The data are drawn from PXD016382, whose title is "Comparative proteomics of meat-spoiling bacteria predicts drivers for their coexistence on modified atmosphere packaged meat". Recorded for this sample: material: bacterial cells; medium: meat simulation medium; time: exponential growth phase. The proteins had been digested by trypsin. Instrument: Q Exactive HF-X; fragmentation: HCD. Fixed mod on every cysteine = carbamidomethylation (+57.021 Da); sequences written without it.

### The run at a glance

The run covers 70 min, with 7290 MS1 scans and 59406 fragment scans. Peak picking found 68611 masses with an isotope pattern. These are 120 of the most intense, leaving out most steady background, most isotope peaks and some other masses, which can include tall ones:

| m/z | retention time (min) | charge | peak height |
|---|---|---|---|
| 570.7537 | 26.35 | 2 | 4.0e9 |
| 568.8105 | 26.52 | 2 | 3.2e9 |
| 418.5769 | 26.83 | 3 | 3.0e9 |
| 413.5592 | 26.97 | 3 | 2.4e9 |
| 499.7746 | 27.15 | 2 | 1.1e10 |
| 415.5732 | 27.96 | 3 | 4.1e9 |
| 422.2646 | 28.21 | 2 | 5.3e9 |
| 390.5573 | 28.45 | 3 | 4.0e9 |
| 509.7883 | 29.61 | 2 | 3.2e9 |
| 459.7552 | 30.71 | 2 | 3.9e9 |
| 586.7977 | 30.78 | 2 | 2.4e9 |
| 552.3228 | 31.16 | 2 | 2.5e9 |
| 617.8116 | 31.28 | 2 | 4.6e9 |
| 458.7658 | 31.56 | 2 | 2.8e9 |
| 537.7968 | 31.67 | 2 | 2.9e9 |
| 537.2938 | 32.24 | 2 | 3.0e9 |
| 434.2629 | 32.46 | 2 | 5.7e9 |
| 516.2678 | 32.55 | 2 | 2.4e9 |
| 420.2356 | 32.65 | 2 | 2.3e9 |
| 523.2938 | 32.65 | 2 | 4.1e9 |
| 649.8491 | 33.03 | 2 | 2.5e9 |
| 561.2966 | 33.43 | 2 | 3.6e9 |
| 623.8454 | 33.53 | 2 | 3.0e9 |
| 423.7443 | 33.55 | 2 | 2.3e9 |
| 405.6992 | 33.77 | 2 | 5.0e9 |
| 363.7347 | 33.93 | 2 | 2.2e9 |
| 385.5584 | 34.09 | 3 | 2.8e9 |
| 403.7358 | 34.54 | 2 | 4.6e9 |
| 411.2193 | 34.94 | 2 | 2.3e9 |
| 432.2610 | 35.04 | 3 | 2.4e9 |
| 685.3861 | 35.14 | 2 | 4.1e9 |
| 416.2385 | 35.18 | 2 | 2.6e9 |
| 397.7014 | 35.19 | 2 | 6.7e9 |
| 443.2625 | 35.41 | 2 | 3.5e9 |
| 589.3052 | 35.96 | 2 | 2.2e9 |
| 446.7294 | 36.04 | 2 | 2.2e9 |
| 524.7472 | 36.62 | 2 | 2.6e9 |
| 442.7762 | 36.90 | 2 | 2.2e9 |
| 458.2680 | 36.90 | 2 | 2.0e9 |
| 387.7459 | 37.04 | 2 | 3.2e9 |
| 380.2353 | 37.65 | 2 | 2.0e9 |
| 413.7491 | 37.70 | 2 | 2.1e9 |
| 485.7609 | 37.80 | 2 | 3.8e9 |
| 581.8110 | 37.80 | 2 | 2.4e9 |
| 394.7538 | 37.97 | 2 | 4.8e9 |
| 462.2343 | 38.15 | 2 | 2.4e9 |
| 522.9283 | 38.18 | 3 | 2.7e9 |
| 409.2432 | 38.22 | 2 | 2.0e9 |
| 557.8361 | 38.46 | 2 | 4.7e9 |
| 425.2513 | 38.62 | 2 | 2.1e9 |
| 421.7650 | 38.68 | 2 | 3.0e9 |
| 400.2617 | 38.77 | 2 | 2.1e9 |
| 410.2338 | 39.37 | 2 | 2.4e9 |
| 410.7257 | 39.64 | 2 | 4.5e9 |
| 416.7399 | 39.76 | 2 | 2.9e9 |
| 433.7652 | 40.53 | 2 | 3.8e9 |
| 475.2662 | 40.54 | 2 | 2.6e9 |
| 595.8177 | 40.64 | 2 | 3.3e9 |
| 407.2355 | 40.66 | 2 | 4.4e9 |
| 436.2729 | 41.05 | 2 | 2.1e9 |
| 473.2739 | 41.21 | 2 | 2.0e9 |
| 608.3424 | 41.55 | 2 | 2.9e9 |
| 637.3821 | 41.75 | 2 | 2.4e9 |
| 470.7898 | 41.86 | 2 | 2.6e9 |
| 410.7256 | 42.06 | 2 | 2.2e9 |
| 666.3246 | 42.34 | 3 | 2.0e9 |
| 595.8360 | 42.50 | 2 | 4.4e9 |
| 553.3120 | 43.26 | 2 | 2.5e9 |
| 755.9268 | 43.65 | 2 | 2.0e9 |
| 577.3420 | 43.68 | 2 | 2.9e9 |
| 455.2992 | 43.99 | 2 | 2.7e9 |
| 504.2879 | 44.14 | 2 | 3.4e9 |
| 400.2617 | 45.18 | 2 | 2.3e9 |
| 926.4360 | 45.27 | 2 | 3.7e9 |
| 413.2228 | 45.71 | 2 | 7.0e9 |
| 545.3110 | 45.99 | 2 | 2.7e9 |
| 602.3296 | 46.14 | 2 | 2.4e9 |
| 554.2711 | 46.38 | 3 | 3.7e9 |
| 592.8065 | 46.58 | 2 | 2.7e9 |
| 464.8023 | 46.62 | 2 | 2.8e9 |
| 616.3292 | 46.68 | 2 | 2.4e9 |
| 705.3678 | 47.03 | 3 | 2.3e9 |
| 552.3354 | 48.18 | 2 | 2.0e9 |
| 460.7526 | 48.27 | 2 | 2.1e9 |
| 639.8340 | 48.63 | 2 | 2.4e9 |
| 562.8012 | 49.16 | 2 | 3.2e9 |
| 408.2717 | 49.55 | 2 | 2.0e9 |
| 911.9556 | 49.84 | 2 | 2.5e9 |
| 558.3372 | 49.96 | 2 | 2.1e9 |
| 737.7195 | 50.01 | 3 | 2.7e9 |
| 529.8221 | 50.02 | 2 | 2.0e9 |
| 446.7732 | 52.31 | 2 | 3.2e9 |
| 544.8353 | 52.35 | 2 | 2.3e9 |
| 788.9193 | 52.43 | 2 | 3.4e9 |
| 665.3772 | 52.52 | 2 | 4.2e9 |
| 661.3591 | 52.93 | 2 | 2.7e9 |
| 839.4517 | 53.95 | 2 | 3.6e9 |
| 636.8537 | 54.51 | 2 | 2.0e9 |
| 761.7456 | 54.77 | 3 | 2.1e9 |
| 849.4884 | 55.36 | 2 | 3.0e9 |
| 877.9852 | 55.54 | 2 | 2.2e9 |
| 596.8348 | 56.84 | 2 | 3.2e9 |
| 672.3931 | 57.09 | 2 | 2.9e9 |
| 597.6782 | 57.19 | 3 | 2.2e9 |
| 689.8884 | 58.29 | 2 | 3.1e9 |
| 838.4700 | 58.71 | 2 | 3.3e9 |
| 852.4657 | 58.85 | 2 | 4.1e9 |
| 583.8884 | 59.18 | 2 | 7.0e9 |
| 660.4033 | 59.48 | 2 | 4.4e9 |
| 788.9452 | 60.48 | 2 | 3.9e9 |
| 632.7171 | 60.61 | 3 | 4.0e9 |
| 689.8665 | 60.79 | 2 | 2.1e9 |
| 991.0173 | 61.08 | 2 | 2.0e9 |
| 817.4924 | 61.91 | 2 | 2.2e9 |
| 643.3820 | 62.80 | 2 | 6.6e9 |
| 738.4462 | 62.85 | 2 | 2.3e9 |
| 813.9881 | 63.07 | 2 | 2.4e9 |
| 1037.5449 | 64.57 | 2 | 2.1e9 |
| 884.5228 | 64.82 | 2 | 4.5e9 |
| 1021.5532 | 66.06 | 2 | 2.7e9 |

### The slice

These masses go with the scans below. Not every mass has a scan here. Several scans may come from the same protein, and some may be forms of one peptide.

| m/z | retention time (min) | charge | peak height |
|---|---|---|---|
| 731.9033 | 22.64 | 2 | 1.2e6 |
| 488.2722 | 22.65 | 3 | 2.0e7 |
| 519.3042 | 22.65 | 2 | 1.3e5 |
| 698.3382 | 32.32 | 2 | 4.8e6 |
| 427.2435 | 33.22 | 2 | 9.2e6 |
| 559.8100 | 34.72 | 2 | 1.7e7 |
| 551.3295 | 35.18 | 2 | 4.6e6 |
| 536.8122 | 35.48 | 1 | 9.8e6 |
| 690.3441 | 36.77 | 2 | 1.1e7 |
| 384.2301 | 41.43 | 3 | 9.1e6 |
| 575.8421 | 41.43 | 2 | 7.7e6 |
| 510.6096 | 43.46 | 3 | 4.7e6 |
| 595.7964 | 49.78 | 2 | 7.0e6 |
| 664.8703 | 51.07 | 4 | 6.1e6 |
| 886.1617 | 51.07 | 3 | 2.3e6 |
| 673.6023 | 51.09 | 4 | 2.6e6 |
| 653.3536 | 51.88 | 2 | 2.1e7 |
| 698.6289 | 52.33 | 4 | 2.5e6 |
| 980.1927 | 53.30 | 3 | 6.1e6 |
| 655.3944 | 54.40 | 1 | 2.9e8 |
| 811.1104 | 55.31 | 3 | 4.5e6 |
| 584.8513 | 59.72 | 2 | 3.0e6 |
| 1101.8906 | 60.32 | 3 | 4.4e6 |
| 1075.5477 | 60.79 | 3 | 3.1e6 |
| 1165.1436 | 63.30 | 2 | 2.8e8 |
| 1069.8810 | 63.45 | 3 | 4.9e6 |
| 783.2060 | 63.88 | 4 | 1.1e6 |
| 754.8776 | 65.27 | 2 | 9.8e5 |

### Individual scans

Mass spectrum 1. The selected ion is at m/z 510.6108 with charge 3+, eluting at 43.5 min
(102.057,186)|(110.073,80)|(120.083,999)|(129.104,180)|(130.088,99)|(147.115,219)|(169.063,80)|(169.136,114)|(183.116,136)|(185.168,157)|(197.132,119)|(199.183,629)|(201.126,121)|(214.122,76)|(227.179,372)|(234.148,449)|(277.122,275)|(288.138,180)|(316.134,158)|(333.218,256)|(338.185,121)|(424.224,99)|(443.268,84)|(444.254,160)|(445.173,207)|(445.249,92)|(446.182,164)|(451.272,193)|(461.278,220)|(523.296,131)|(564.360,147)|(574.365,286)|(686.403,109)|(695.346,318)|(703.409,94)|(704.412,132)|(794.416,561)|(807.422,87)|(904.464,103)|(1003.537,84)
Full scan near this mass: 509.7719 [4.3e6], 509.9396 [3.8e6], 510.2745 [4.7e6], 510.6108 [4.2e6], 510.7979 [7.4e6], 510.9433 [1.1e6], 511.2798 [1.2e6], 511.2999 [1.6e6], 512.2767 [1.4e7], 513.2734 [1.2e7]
Proposed peptide: EVAEHVETALIYR (0.90)
Fragment ions:
451.272	y3
102.057	a1
564.360	y4
201.126	a2
338.185	y2
110.073	imm(H)

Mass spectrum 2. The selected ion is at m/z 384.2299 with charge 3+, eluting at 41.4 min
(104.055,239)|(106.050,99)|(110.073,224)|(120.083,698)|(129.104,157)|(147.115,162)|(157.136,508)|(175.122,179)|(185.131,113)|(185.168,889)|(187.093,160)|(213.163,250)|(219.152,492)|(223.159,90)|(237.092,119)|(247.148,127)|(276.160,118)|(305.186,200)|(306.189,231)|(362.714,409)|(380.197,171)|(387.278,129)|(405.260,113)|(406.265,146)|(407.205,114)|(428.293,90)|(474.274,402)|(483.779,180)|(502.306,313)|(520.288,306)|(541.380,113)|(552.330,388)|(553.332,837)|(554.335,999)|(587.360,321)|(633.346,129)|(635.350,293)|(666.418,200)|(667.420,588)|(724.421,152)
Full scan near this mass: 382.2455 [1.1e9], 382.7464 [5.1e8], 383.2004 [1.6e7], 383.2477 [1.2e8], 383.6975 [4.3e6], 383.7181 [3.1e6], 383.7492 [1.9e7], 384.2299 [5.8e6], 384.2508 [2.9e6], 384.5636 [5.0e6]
Proposed peptide: ALLEHIAVER (0.99)
Fragment ions:
157.136	a2
362.714	y6(2+)
474.274	y4
587.360	y5
110.073	imm(H)
483.779	y8(2+)
175.122	y1
380.197	internal LEH
724.421	y6
185.131	b2

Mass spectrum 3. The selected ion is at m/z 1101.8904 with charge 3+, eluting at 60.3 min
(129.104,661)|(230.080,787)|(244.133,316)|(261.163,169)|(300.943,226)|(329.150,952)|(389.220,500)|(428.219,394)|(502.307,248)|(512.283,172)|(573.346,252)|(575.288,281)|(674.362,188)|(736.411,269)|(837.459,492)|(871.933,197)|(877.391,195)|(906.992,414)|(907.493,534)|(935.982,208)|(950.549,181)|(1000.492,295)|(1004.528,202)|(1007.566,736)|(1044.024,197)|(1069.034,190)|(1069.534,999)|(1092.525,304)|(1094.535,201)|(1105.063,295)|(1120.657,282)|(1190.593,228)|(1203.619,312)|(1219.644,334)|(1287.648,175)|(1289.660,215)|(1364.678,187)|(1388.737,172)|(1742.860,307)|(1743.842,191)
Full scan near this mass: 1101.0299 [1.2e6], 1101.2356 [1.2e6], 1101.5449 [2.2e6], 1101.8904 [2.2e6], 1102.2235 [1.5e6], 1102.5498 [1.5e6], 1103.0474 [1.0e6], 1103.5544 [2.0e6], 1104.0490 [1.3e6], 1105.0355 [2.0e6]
Proposed peptide: DNVVFVEQYPAEKDETDAMLGITYALNQK selected as M+2 (0.98)
Fragment ions:
329.150	b3
230.080	b2
1007.566	y9
129.104	y1-H2O
389.220	y3
837.459	y7
428.219	b4
244.133	internal KD
1120.657	y10
575.288	b5
736.411	y6
573.346	y5
502.307	y4
1094.535	b9
674.362	b6
950.549	y8

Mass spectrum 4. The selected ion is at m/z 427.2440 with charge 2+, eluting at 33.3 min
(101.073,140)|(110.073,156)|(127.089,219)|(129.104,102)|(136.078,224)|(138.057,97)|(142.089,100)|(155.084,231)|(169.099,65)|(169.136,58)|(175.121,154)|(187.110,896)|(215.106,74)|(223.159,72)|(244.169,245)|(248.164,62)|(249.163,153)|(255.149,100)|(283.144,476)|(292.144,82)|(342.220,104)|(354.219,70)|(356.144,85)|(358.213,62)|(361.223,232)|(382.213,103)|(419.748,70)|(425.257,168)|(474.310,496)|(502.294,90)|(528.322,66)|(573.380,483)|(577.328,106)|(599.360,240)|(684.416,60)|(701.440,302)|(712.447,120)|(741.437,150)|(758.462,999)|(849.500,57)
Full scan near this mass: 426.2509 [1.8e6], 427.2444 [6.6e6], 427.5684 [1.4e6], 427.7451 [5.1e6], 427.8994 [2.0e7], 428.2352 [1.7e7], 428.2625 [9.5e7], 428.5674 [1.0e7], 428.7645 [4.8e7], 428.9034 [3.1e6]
Proposed peptide: no reliable match

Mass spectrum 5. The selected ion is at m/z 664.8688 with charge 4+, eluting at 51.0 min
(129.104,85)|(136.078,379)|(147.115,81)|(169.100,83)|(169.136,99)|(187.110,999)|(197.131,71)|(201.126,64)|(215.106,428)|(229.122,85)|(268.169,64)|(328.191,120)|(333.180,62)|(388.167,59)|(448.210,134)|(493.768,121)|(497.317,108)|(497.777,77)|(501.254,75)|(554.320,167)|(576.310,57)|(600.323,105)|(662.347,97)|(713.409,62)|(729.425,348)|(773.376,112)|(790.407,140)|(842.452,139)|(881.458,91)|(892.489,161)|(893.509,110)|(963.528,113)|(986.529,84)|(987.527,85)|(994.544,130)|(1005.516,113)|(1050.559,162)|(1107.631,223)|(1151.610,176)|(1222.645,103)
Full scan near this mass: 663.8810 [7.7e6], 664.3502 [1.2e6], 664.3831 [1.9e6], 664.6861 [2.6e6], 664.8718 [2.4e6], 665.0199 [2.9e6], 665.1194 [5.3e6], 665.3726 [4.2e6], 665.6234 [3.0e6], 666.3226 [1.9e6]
Proposed peptide: DVILNRPIADVDIATSAYPEEVKK (0.90)
Fragment ions:
187.110	a2
215.106	b2
136.078	imm(Y)
729.425	y6
1107.631	b10
1151.610	y10
554.320	b10(2+)
1050.559	y9
892.489	y7
328.191	b3
963.528	y8
1222.645	y11
129.104	y1-H2O
229.122	internal DI
147.115	y1
201.126	internal DI-CO
576.310	y10(2+)
Probable co-eluting peptide: SYHLVIEYPVQTINGEK [z=3] - y3 333.180, b3 388.167, b4 501.254, b5 600.323, b6 713.409, b7 842.452, b8 1005.516

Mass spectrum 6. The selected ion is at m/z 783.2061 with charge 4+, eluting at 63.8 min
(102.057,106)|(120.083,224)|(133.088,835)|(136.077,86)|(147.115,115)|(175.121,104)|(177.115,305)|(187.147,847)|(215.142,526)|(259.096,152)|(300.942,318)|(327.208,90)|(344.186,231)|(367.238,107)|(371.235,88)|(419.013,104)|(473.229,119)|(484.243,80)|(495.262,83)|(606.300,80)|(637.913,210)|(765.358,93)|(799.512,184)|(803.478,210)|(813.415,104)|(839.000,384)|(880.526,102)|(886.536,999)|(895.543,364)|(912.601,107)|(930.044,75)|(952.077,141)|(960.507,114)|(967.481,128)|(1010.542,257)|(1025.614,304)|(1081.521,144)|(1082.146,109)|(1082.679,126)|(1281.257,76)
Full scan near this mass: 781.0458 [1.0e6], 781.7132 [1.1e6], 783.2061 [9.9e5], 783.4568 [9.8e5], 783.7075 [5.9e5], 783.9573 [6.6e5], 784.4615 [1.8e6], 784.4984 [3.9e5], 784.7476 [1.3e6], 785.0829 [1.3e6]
Proposed peptide: TLEEPPSNVIFILATTEPHKLPLTIISR (0.90)
Fragment ions:
886.536	y16-H2O(2+)
187.147	a2
215.142	b2
839.000	y15(2+)
895.543	y16(2+)
1025.614	y18(2+)
344.186	b3
120.083	imm(F)
803.478	y14(2+)
637.913	y11(2+)
799.512	y7
259.096	internal EE
952.077	y17(2+)
967.481	b9
473.229	b4
1082.146	y19(2+)
912.601	y8
102.057	imm(E)
175.121	y1
327.208	internal NVI
495.262	internal PPSNV

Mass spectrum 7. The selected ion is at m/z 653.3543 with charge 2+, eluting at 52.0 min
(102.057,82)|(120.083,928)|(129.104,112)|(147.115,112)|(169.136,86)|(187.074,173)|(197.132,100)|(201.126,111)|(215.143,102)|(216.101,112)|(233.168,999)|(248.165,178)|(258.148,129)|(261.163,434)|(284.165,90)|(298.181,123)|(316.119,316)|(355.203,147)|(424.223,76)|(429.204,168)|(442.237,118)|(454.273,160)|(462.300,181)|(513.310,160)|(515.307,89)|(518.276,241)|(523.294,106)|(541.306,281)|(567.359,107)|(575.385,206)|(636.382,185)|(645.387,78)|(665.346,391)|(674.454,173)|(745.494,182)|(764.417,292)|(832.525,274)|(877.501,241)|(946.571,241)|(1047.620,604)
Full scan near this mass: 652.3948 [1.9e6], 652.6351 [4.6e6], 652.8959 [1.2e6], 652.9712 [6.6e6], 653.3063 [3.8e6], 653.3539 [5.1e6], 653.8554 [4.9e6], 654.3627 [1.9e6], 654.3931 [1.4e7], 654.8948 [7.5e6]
Proposed peptide: ADEILVFGATGGR (0.99)
Fragment ions:
120.083	imm(F)
665.346	y7
316.119	b3
764.417	y8
877.501	y9
518.276	y6
187.074	b2
429.204	b4
216.101	internal TGG
102.057	imm(E)

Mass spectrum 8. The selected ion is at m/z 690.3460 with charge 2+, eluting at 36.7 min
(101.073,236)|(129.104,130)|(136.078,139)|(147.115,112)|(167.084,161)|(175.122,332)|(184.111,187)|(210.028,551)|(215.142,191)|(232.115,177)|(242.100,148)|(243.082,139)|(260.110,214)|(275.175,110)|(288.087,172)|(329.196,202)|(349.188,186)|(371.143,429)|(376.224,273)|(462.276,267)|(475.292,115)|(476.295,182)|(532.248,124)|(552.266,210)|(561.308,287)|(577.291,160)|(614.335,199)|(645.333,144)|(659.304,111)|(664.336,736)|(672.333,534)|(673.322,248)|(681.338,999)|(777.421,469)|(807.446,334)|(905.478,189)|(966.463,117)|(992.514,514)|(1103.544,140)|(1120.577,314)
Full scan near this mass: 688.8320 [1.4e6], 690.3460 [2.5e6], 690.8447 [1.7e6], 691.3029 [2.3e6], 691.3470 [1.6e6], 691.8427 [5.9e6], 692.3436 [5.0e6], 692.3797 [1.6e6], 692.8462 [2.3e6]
Proposed peptide: QMQSQISDLSSR (0.99)
Fragment ions:
681.338	precursor-H2O(2+)
664.336	y6
992.514	y9
777.421	y7
371.143	b3-NH3
175.122	y1
1120.577	y10
462.276	y4
101.073	a1
260.110	b2
905.478	y8
349.188	y3
232.115	a2
242.100	b2-H2O
1103.544	y10-NH3
243.082	b2-NH3

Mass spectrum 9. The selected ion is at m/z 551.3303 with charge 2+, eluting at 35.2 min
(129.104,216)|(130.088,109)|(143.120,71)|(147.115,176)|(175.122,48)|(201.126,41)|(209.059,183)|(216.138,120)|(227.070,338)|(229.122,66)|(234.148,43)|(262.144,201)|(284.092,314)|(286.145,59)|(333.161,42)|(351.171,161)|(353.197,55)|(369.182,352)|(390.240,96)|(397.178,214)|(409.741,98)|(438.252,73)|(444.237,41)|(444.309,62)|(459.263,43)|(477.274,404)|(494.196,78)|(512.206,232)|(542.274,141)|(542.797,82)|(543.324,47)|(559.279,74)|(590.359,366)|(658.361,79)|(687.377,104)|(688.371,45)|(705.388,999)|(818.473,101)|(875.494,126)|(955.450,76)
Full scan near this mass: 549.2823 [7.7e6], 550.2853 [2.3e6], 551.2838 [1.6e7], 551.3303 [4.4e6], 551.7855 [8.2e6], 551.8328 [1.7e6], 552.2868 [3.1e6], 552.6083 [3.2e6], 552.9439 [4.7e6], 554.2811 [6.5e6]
Proposed peptide: RITTADIVGR (0.90)
Fragment ions:
658.361	b6
175.122	y1
543.324	b5

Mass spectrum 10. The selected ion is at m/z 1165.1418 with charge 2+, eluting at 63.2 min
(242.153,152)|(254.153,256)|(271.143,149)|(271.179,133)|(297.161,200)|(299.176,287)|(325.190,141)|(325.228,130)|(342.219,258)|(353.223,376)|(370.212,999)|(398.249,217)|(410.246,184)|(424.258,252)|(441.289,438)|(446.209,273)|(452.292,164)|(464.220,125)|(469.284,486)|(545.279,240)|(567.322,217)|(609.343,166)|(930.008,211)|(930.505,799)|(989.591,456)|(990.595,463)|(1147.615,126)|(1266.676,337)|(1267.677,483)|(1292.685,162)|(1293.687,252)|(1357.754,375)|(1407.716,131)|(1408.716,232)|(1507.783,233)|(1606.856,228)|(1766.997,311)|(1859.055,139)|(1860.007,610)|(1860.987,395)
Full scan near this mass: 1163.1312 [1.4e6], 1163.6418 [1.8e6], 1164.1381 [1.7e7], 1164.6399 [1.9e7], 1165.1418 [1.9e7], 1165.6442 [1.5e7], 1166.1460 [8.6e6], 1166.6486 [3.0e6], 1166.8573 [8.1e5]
Proposed peptide: TFNTVPQALPLPVVFDNEVTK (0.60)
Fragment ions:
1357.754	y12
1766.997	y16
446.209	b4-H2O
545.279	b5-H2O
1147.615	y10
464.220	b4

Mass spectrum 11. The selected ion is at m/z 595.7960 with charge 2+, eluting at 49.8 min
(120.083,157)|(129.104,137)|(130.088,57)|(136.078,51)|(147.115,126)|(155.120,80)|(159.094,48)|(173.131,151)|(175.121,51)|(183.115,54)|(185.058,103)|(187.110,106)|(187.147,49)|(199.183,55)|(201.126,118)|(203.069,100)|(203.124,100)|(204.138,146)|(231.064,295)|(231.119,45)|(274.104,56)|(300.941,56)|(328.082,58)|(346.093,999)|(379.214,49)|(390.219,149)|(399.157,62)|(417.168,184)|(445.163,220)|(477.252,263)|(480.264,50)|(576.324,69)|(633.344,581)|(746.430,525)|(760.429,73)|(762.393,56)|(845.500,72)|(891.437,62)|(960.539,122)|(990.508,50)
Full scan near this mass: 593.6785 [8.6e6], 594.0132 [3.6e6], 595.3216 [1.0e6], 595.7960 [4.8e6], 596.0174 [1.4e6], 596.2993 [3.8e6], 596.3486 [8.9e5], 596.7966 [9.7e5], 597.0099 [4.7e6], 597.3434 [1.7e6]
Proposed peptide: DDDVIGVSWGK (0.99)
Fragment ions:
346.093	b3
633.344	y6
746.430	y7
231.064	b2
477.252	y4
445.163	b4
417.168	a4
390.219	y3
204.138	y2
129.104	y1-H2O
147.115	y1
187.110	y2-NH3
203.069	a2
845.500	y8
576.324	y5
328.082	b3-H2O
130.088	y1-NH3
159.094	imm(W)

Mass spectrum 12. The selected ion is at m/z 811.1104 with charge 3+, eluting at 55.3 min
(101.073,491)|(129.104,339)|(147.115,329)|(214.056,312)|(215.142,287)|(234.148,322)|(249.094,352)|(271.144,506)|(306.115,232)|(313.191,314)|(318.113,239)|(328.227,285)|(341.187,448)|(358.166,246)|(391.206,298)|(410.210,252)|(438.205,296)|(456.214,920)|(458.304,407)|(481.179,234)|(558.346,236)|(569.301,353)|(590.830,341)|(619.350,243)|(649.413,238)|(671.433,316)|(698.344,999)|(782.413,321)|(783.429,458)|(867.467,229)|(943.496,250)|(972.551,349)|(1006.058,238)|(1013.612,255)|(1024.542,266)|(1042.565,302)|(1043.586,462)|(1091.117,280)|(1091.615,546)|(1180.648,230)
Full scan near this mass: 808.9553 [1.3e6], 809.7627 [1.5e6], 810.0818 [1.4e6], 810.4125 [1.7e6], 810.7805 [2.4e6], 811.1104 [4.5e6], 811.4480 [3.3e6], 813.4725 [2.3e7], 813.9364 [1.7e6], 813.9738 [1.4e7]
Proposed peptide: TM(ox)GIELADLQDKENAILVAGGVR selected as M+2 (0.60)
Fragment ions:
1091.615	y21(2+) isotope
101.073	imm(Q)
249.094	b2
671.433	y7
1091.117	y21(2+)
1024.542	b10-CH4SO
1006.058	y19(2+)
558.346	y6
306.115	b3

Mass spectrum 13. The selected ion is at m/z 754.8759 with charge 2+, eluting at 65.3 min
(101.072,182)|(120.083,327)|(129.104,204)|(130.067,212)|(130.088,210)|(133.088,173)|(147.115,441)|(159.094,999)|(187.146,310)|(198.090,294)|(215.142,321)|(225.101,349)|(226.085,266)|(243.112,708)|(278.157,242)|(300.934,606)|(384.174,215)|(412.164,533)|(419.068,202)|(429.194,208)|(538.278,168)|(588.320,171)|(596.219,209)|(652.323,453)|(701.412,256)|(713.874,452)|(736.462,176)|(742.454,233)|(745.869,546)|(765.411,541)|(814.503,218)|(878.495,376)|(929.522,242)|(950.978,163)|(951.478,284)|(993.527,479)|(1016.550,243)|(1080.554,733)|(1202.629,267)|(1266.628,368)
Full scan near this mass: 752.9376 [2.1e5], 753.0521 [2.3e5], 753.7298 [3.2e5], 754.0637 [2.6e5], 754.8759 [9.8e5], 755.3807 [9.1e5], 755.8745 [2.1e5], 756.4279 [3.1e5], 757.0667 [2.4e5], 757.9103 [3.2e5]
Proposed peptide: QNWSDILNM(ox)LMK (0.95)
Fragment ions:
159.094	imm(W)
1080.554	y9
243.112	b2
745.869	precursor-H2O(2+)
765.411	y6
412.164	b3-NH3
993.527	y8
652.323	y5
147.115	y1
878.495	y7
1266.628	y10
225.101	b2-H2O
226.085	b2-NH3
701.412	y6-CH4SO
929.522	y8-CH4SO
278.157	y2
130.088	y1-NH3
429.194	b3
129.104	y1-H2O
101.072	a1
538.278	y4

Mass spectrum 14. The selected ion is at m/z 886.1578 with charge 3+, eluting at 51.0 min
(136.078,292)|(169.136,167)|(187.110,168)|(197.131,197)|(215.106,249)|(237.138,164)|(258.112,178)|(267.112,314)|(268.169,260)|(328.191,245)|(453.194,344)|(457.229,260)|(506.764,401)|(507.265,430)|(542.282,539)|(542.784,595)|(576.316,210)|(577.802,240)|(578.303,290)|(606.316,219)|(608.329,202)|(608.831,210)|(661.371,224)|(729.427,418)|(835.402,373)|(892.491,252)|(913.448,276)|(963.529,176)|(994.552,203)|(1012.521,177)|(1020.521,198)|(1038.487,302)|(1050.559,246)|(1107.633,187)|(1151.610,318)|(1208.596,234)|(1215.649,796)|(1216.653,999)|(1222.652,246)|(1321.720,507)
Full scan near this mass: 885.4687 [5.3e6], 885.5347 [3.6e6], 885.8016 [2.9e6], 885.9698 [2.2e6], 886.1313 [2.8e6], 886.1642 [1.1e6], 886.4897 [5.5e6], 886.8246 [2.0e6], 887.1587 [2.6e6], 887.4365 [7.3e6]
The same neutral mass as scan 5, at another charge and at about the same time. The peaks in common include scan 5's b3, b10, y6, y7, y8, y9, y10 and y11.
Proposed peptide: DVILNRPIADVDIATSAYPEEVKK (0.90)
Fragment ions:
1321.720	b12
729.427	y6
1151.610	y10
136.078	imm(Y)
892.491	y7
215.106	b2
1222.652	y11
1050.559	y9
328.191	b3
661.371	b12(2+)
1107.633	b10
963.529	y8
187.110	a2

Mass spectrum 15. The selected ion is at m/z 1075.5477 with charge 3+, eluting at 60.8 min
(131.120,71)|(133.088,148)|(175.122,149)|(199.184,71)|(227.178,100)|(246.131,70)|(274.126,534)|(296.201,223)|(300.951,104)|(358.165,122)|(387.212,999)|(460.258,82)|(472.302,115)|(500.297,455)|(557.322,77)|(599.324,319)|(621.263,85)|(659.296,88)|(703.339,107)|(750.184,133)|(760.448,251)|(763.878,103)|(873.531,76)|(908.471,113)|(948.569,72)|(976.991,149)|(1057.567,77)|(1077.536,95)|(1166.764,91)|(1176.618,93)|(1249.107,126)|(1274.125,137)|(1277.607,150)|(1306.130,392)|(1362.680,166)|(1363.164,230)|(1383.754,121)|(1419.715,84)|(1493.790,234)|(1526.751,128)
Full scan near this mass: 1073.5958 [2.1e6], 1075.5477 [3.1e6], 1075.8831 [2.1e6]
Proposed peptide: ICLLLGGPM(ox)SNVPDLTPYKDDYWVGIDR selected as M+1 (0.85)
Fragment ions:
387.212	b3
274.126	b2
500.297	b4
1306.130	y23(2+)
1362.680	y24(2+)
1277.607	y22(2+)
976.991	y16(2+)
175.122	y1
1274.125	y23-CH4SO(2+)
1526.751	y12
1249.107	y21(2+)
472.302	a4
908.471	y7
763.878	y12(2+)
227.178	internal LL
460.258	y4
199.184	internal LL-CO
246.131	a2

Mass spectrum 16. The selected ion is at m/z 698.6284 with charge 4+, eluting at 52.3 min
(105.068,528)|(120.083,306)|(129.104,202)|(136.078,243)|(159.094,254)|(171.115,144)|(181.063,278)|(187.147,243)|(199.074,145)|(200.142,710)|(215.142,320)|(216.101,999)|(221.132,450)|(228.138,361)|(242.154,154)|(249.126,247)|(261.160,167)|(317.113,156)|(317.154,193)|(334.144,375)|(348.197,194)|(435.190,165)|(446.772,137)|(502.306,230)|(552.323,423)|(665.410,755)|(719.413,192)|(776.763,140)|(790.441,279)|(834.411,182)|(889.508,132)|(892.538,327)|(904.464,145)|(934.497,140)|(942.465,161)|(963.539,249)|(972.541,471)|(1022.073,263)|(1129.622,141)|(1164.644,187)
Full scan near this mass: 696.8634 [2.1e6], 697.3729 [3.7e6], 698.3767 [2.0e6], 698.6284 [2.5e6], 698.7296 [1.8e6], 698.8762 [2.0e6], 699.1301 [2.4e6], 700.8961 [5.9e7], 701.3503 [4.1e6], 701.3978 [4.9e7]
Proposed peptide: SQTFADVVGQQHITHTLQNAILQNK (0.90)
Fragment ions:
216.101	b2
972.541	y17(2+)
334.144	internal FAD
120.083	imm(F)
1022.073	y18(2+)
963.539	y17-H2O(2+)
502.306	y4
129.104	y1-H2O
317.154	b3
1164.644	y21(2+)
261.160	y2
199.074	b2-NH3
776.763	y21(3+)

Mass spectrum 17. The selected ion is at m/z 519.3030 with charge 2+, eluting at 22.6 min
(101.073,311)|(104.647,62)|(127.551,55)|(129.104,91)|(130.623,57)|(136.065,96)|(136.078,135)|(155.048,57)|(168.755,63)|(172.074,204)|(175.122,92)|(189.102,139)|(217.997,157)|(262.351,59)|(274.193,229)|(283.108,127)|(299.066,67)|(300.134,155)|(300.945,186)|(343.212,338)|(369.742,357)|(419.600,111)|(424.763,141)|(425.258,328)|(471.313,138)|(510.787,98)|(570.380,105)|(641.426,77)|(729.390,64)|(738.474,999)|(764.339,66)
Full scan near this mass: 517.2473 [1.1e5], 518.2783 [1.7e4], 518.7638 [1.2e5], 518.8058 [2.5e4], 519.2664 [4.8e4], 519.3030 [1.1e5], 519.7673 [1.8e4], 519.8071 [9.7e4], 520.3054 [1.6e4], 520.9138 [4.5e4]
Proposed peptide: GNQPAVKPAR (0.99)
Fragment ions:
738.474	y7
369.742	y7(2+)
343.212	y3
425.258	y8-NH3(2+)
101.073	imm(Q)
172.074	b2
300.134	b3
471.313	y4
283.108	b3-NH3
570.380	y5
510.787	precursor-NH3(2+)
175.122	y1
641.426	y6
155.048	b2-NH3

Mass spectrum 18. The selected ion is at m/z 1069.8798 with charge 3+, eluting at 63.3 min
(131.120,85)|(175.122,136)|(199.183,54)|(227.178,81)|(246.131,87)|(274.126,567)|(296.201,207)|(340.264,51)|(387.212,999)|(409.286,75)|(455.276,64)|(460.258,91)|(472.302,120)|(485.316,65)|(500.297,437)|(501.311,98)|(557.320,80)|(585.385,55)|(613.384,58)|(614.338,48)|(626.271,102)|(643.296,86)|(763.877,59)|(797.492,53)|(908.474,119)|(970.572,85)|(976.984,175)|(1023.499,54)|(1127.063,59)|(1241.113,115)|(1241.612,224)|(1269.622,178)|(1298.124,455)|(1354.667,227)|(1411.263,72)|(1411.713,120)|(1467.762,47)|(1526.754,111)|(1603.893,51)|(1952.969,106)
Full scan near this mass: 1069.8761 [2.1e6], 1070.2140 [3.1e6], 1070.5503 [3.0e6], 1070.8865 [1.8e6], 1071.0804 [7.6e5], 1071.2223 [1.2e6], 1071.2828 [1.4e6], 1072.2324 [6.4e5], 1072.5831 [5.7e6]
Proposed peptide: ICLLLGGPMSNVPDLTPYKDDYWVGIDR (0.99)
Fragment ions:
387.212	b3
274.126	b2
1298.124	y23(2+)
500.297	b4
1354.667	y24(2+)
1241.612	y21(2+) isotope
1269.622	y22(2+)
976.984	y16(2+)
175.122	y1
472.302	a4
908.474	y7
1241.113	y21(2+)
1526.754	y12
1952.969	y16
460.258	y4
246.131	a2
227.178	internal LL
1127.063	y19(2+)
763.877	y12(2+)
613.384	b5
585.385	a5
199.183	internal LL-CO
1023.499	y8
340.264	internal LLL
1467.762	b14

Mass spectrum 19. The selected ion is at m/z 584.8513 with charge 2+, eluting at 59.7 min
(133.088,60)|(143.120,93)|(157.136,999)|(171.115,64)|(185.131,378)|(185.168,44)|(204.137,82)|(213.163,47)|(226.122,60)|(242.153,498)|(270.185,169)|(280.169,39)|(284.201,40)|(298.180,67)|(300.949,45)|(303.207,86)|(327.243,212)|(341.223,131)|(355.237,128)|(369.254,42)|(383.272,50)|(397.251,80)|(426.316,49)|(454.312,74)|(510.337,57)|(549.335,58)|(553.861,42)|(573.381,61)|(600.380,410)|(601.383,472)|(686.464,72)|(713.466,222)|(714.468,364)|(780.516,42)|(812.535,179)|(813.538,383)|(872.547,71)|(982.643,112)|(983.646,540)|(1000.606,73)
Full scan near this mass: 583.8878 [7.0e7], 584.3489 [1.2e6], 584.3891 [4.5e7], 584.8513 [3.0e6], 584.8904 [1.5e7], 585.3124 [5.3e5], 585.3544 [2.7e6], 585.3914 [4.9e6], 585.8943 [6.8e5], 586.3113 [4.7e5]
Proposed peptide: APGAWIATLIR (0.90)
Fragment ions:
1000.606	y9
686.464	y6
872.547	y7
573.381	y5
226.122	b3
549.335	y10(2+)
Probable co-eluting peptide: AIGLVLPSLVGK [z=2] - b2 185.131, y2 204.137, b3 242.153, y3 303.207, b4 355.237, b5 454.312, y6 600.380, y7 713.466, y8 812.535, y10 982.643

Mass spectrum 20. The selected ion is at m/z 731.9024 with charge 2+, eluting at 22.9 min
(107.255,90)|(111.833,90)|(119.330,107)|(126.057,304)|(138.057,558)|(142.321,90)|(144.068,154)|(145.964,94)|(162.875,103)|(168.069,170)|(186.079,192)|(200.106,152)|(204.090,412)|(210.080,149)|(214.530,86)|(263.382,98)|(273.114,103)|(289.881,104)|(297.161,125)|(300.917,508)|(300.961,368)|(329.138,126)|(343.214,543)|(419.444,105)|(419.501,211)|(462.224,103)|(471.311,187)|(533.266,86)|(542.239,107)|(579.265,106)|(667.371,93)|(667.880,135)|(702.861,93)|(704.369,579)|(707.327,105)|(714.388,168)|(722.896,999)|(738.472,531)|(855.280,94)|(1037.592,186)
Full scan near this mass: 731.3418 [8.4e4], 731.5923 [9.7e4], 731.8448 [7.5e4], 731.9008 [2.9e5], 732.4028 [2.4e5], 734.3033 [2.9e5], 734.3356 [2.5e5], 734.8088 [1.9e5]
Compared with scan 17, this peptide measures about 425.20 Da heavier. The two peak together, so the shorter may have broken off the longer in the ion source. Recurring here: that scan's y3, y4 and y7.
Proposed peptide: EPAQGNQPAVKPAR (0.90)
Fragment ions:
722.896	precursor-H2O(2+)
343.214	y3
738.472	y7
471.311	y4
1037.592	y10
297.161	internal PAQ
579.265	b6-H2O
707.327	b7-H2O
667.371	y13(2+)

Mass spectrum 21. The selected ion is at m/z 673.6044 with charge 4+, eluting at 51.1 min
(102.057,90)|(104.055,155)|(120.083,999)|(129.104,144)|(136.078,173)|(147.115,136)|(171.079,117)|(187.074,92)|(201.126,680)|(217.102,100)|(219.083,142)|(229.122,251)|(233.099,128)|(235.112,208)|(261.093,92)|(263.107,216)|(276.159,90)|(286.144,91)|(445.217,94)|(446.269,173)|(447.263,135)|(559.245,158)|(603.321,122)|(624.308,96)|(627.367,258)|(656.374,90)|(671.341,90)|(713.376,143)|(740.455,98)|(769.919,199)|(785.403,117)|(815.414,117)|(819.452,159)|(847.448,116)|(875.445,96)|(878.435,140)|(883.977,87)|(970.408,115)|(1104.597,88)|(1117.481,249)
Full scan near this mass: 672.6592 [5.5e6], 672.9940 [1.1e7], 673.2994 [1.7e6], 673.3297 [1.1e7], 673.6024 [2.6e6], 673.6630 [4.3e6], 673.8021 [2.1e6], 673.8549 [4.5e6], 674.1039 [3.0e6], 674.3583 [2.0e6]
Proposed peptide: AHNIATDTTEVLEQYHQLPIQNR (0.90)
Fragment ions:
627.367	y5
769.919	y12(2+)
136.078	imm(Y)
819.452	y13(2+)
713.376	y11(2+)
740.455	y6
102.057	imm(E)
883.977	y14(2+)

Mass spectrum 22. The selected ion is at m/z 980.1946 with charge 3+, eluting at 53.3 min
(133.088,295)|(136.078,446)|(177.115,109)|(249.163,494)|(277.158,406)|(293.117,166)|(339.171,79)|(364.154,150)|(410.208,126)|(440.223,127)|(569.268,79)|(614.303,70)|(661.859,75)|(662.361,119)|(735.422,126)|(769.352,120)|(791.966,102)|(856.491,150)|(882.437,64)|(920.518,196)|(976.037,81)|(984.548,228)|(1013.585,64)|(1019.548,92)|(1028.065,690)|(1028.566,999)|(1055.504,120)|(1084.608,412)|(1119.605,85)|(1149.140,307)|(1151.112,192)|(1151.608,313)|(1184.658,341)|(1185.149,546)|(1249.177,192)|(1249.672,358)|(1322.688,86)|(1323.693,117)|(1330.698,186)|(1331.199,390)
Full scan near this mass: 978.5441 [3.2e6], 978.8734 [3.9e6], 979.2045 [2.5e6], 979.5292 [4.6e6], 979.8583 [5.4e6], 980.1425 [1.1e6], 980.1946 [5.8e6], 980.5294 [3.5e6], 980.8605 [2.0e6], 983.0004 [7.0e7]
Proposed peptide: LYYEAELSQQEIANQLQISRPTVSR selected as M+2 (0.90)
Fragment ions:
1028.566	y18(2+) isotope
1028.065	y18(2+)
249.163	a2
136.078	imm(Y)
1084.608	y19(2+)
277.158	b2
1331.199	y23(2+) isotope
1249.672	y22(2+) isotope
1184.658	y21(2+)
1149.140	y20(2+)
984.548	y17(2+)
920.518	y16(2+)
1249.177	y22(2+)
1330.698	y23(2+)
293.117	internal YE
856.491	y15(2+)
364.154	internal YEA
440.223	b3
735.422	y13(2+)
769.352	b6
791.966	y14(2+)
1019.548	y18-NH3(2+)
976.037	y17-NH3(2+)
569.268	b4
882.437	b7

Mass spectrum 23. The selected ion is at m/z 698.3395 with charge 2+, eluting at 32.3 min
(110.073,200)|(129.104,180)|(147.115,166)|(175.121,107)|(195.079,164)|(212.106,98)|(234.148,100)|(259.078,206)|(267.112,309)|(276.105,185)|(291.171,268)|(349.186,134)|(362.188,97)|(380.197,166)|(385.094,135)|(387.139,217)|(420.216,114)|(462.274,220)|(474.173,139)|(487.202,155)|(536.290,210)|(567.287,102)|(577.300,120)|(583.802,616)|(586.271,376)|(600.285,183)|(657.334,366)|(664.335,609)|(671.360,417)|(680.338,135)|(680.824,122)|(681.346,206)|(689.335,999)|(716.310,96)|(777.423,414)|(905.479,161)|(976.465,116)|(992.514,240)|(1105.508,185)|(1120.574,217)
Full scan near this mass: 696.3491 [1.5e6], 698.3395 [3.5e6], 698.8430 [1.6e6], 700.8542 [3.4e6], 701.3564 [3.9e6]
Compared with scan 8, the neutral mass is about 15.99 Da heavier. Recurring here: scan 8's y1, y3, y4, y6, y7, y8, y9 and y10. Moved by the same mass: that scan's b2 to 276.105.
Proposed peptide: QM(ox)QSQISDLSSR (0.99)
Fragment ions:
689.335	precursor-H2O(2+)
664.335	y6
777.423	y7
992.514	y9
462.274	y4
387.139	b3-NH3
1120.574	y10
259.078	b2-NH3
276.105	b2
905.479	y8
474.173	b4-NH3
349.186	y3
577.300	y5
175.121	y1
212.106	b2-CH4SO

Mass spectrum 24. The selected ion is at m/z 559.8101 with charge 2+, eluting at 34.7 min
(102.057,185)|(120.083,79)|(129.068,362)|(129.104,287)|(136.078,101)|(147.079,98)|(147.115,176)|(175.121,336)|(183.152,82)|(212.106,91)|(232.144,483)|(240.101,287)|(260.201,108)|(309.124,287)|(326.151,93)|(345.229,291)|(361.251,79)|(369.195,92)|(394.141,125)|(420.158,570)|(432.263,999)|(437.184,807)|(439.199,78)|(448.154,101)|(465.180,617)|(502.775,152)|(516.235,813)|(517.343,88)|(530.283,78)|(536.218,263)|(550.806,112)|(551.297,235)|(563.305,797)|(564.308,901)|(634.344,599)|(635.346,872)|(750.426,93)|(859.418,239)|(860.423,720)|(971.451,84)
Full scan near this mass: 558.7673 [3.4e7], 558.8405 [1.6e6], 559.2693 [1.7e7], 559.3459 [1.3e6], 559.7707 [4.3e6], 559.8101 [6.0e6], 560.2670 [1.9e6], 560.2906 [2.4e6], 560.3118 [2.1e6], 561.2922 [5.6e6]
Proposed peptide: RPDEVTFVR (0.90)
Fragment ions:
175.121	y1
551.297	precursor-NH3(2+)
550.806	precursor-H2O(2+)
750.426	y6
369.195	b3
120.083	imm(F)

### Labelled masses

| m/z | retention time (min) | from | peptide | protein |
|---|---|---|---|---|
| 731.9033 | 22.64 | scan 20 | EPAQGNQPAVKPAR | dnaX |
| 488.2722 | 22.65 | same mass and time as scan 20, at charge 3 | EPAQGNQPAVKPAR | dnaX |
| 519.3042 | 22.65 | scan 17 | GNQPAVKPAR | dnaX |
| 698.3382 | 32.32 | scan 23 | QM(ox)QSQISDLSSR | dnaX |
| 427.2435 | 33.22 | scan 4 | unassigned | - |
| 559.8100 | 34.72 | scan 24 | RPDEVTFVR | cca |
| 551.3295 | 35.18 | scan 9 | RITTADIVGR | dnaX |
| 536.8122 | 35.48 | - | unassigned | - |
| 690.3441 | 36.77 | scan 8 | QMQSQISDLSSR | dnaX |
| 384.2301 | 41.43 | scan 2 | ALLEHIAVER | cca |
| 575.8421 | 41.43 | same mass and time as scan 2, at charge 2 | ALLEHIAVER | cca |
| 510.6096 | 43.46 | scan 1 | EVAEHVETALIYR | dnaX |
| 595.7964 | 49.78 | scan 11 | DDDVIGVSWGK | deoR |
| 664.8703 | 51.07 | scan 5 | DVILNRPIADVDIATSAYPEEVKK | cca |
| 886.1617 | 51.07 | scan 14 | DVILNRPIADVDIATSAYPEEVKK | cca |
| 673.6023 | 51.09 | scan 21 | AHNIATDTTEVLEQYHQLPIQNR | cca |
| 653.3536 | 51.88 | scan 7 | ADEILVFGATGGR | thiN |
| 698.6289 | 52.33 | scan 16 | SQTFADVVGQQHITHTLQNAILQNK | dnaX |
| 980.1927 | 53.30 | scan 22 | LYYEAELSQQEIANQLQISRPTVSR selected as M+2 | deoR |
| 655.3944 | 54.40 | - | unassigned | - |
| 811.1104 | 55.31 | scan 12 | TM(ox)GIELADLQDKENAILVAGGVR selected as M+2 (uncertain) | deoR, if the peptide is right |
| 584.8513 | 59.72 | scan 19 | APGAWIATLIR | cca |
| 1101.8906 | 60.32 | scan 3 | DNVVFVEQYPAEKDETDAMLGITYALNQK selected as M+2 | thiN |
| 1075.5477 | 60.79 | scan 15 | ICLLLGGPM(ox)SNVPDLTPYKDDYWVGIDR selected as M+1 | thiN |
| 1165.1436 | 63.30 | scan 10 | TFNTVPQALPLPVVFDNEVTK (uncertain) | deoR, if the peptide is right |
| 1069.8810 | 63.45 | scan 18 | ICLLLGGPMSNVPDLTPYKDDYWVGIDR | thiN |
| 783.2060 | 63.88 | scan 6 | TLEEPPSNVIFILATTEPHKLPLTIISR | dnaX |
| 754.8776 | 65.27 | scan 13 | QNWSDILNM(ox)LMK | dnaX |

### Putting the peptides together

- Scans 1, 6, 8, 9, 13, 16, 17, 20 and 23: 8 peptides of DNA-directed DNA polymerase (dnaX, A0A2X0R161). These scans cover residues 13-37, 144-171, 179-188, 318-330, 397-422 and 459-470 of its 595 residues.
- Scans 2, 5, 14, 19, 21 and 24: 5 peptides of CCA-adding enzyme (cca, A0A1D2KUV8). These scans cover residues 32-55, 95-103, 186-195, 317-339 and 356-366 of its 392 residues.
- Scans 3, 7, 15 and 18: 3 peptides of Thiamine diphosphokinase (thiN, A0A2X0QB13). These scans cover residues 3-30 and 62-103 of its 212 residues.
- Scans 11 and 22: 2 peptides of RNA polymerase subunit sigma-70 (deoR, A0A1D2LIC1). These scans cover residues 15-39 and 108-118 of its 314 residues. Scans 10 and 12 may belong here too.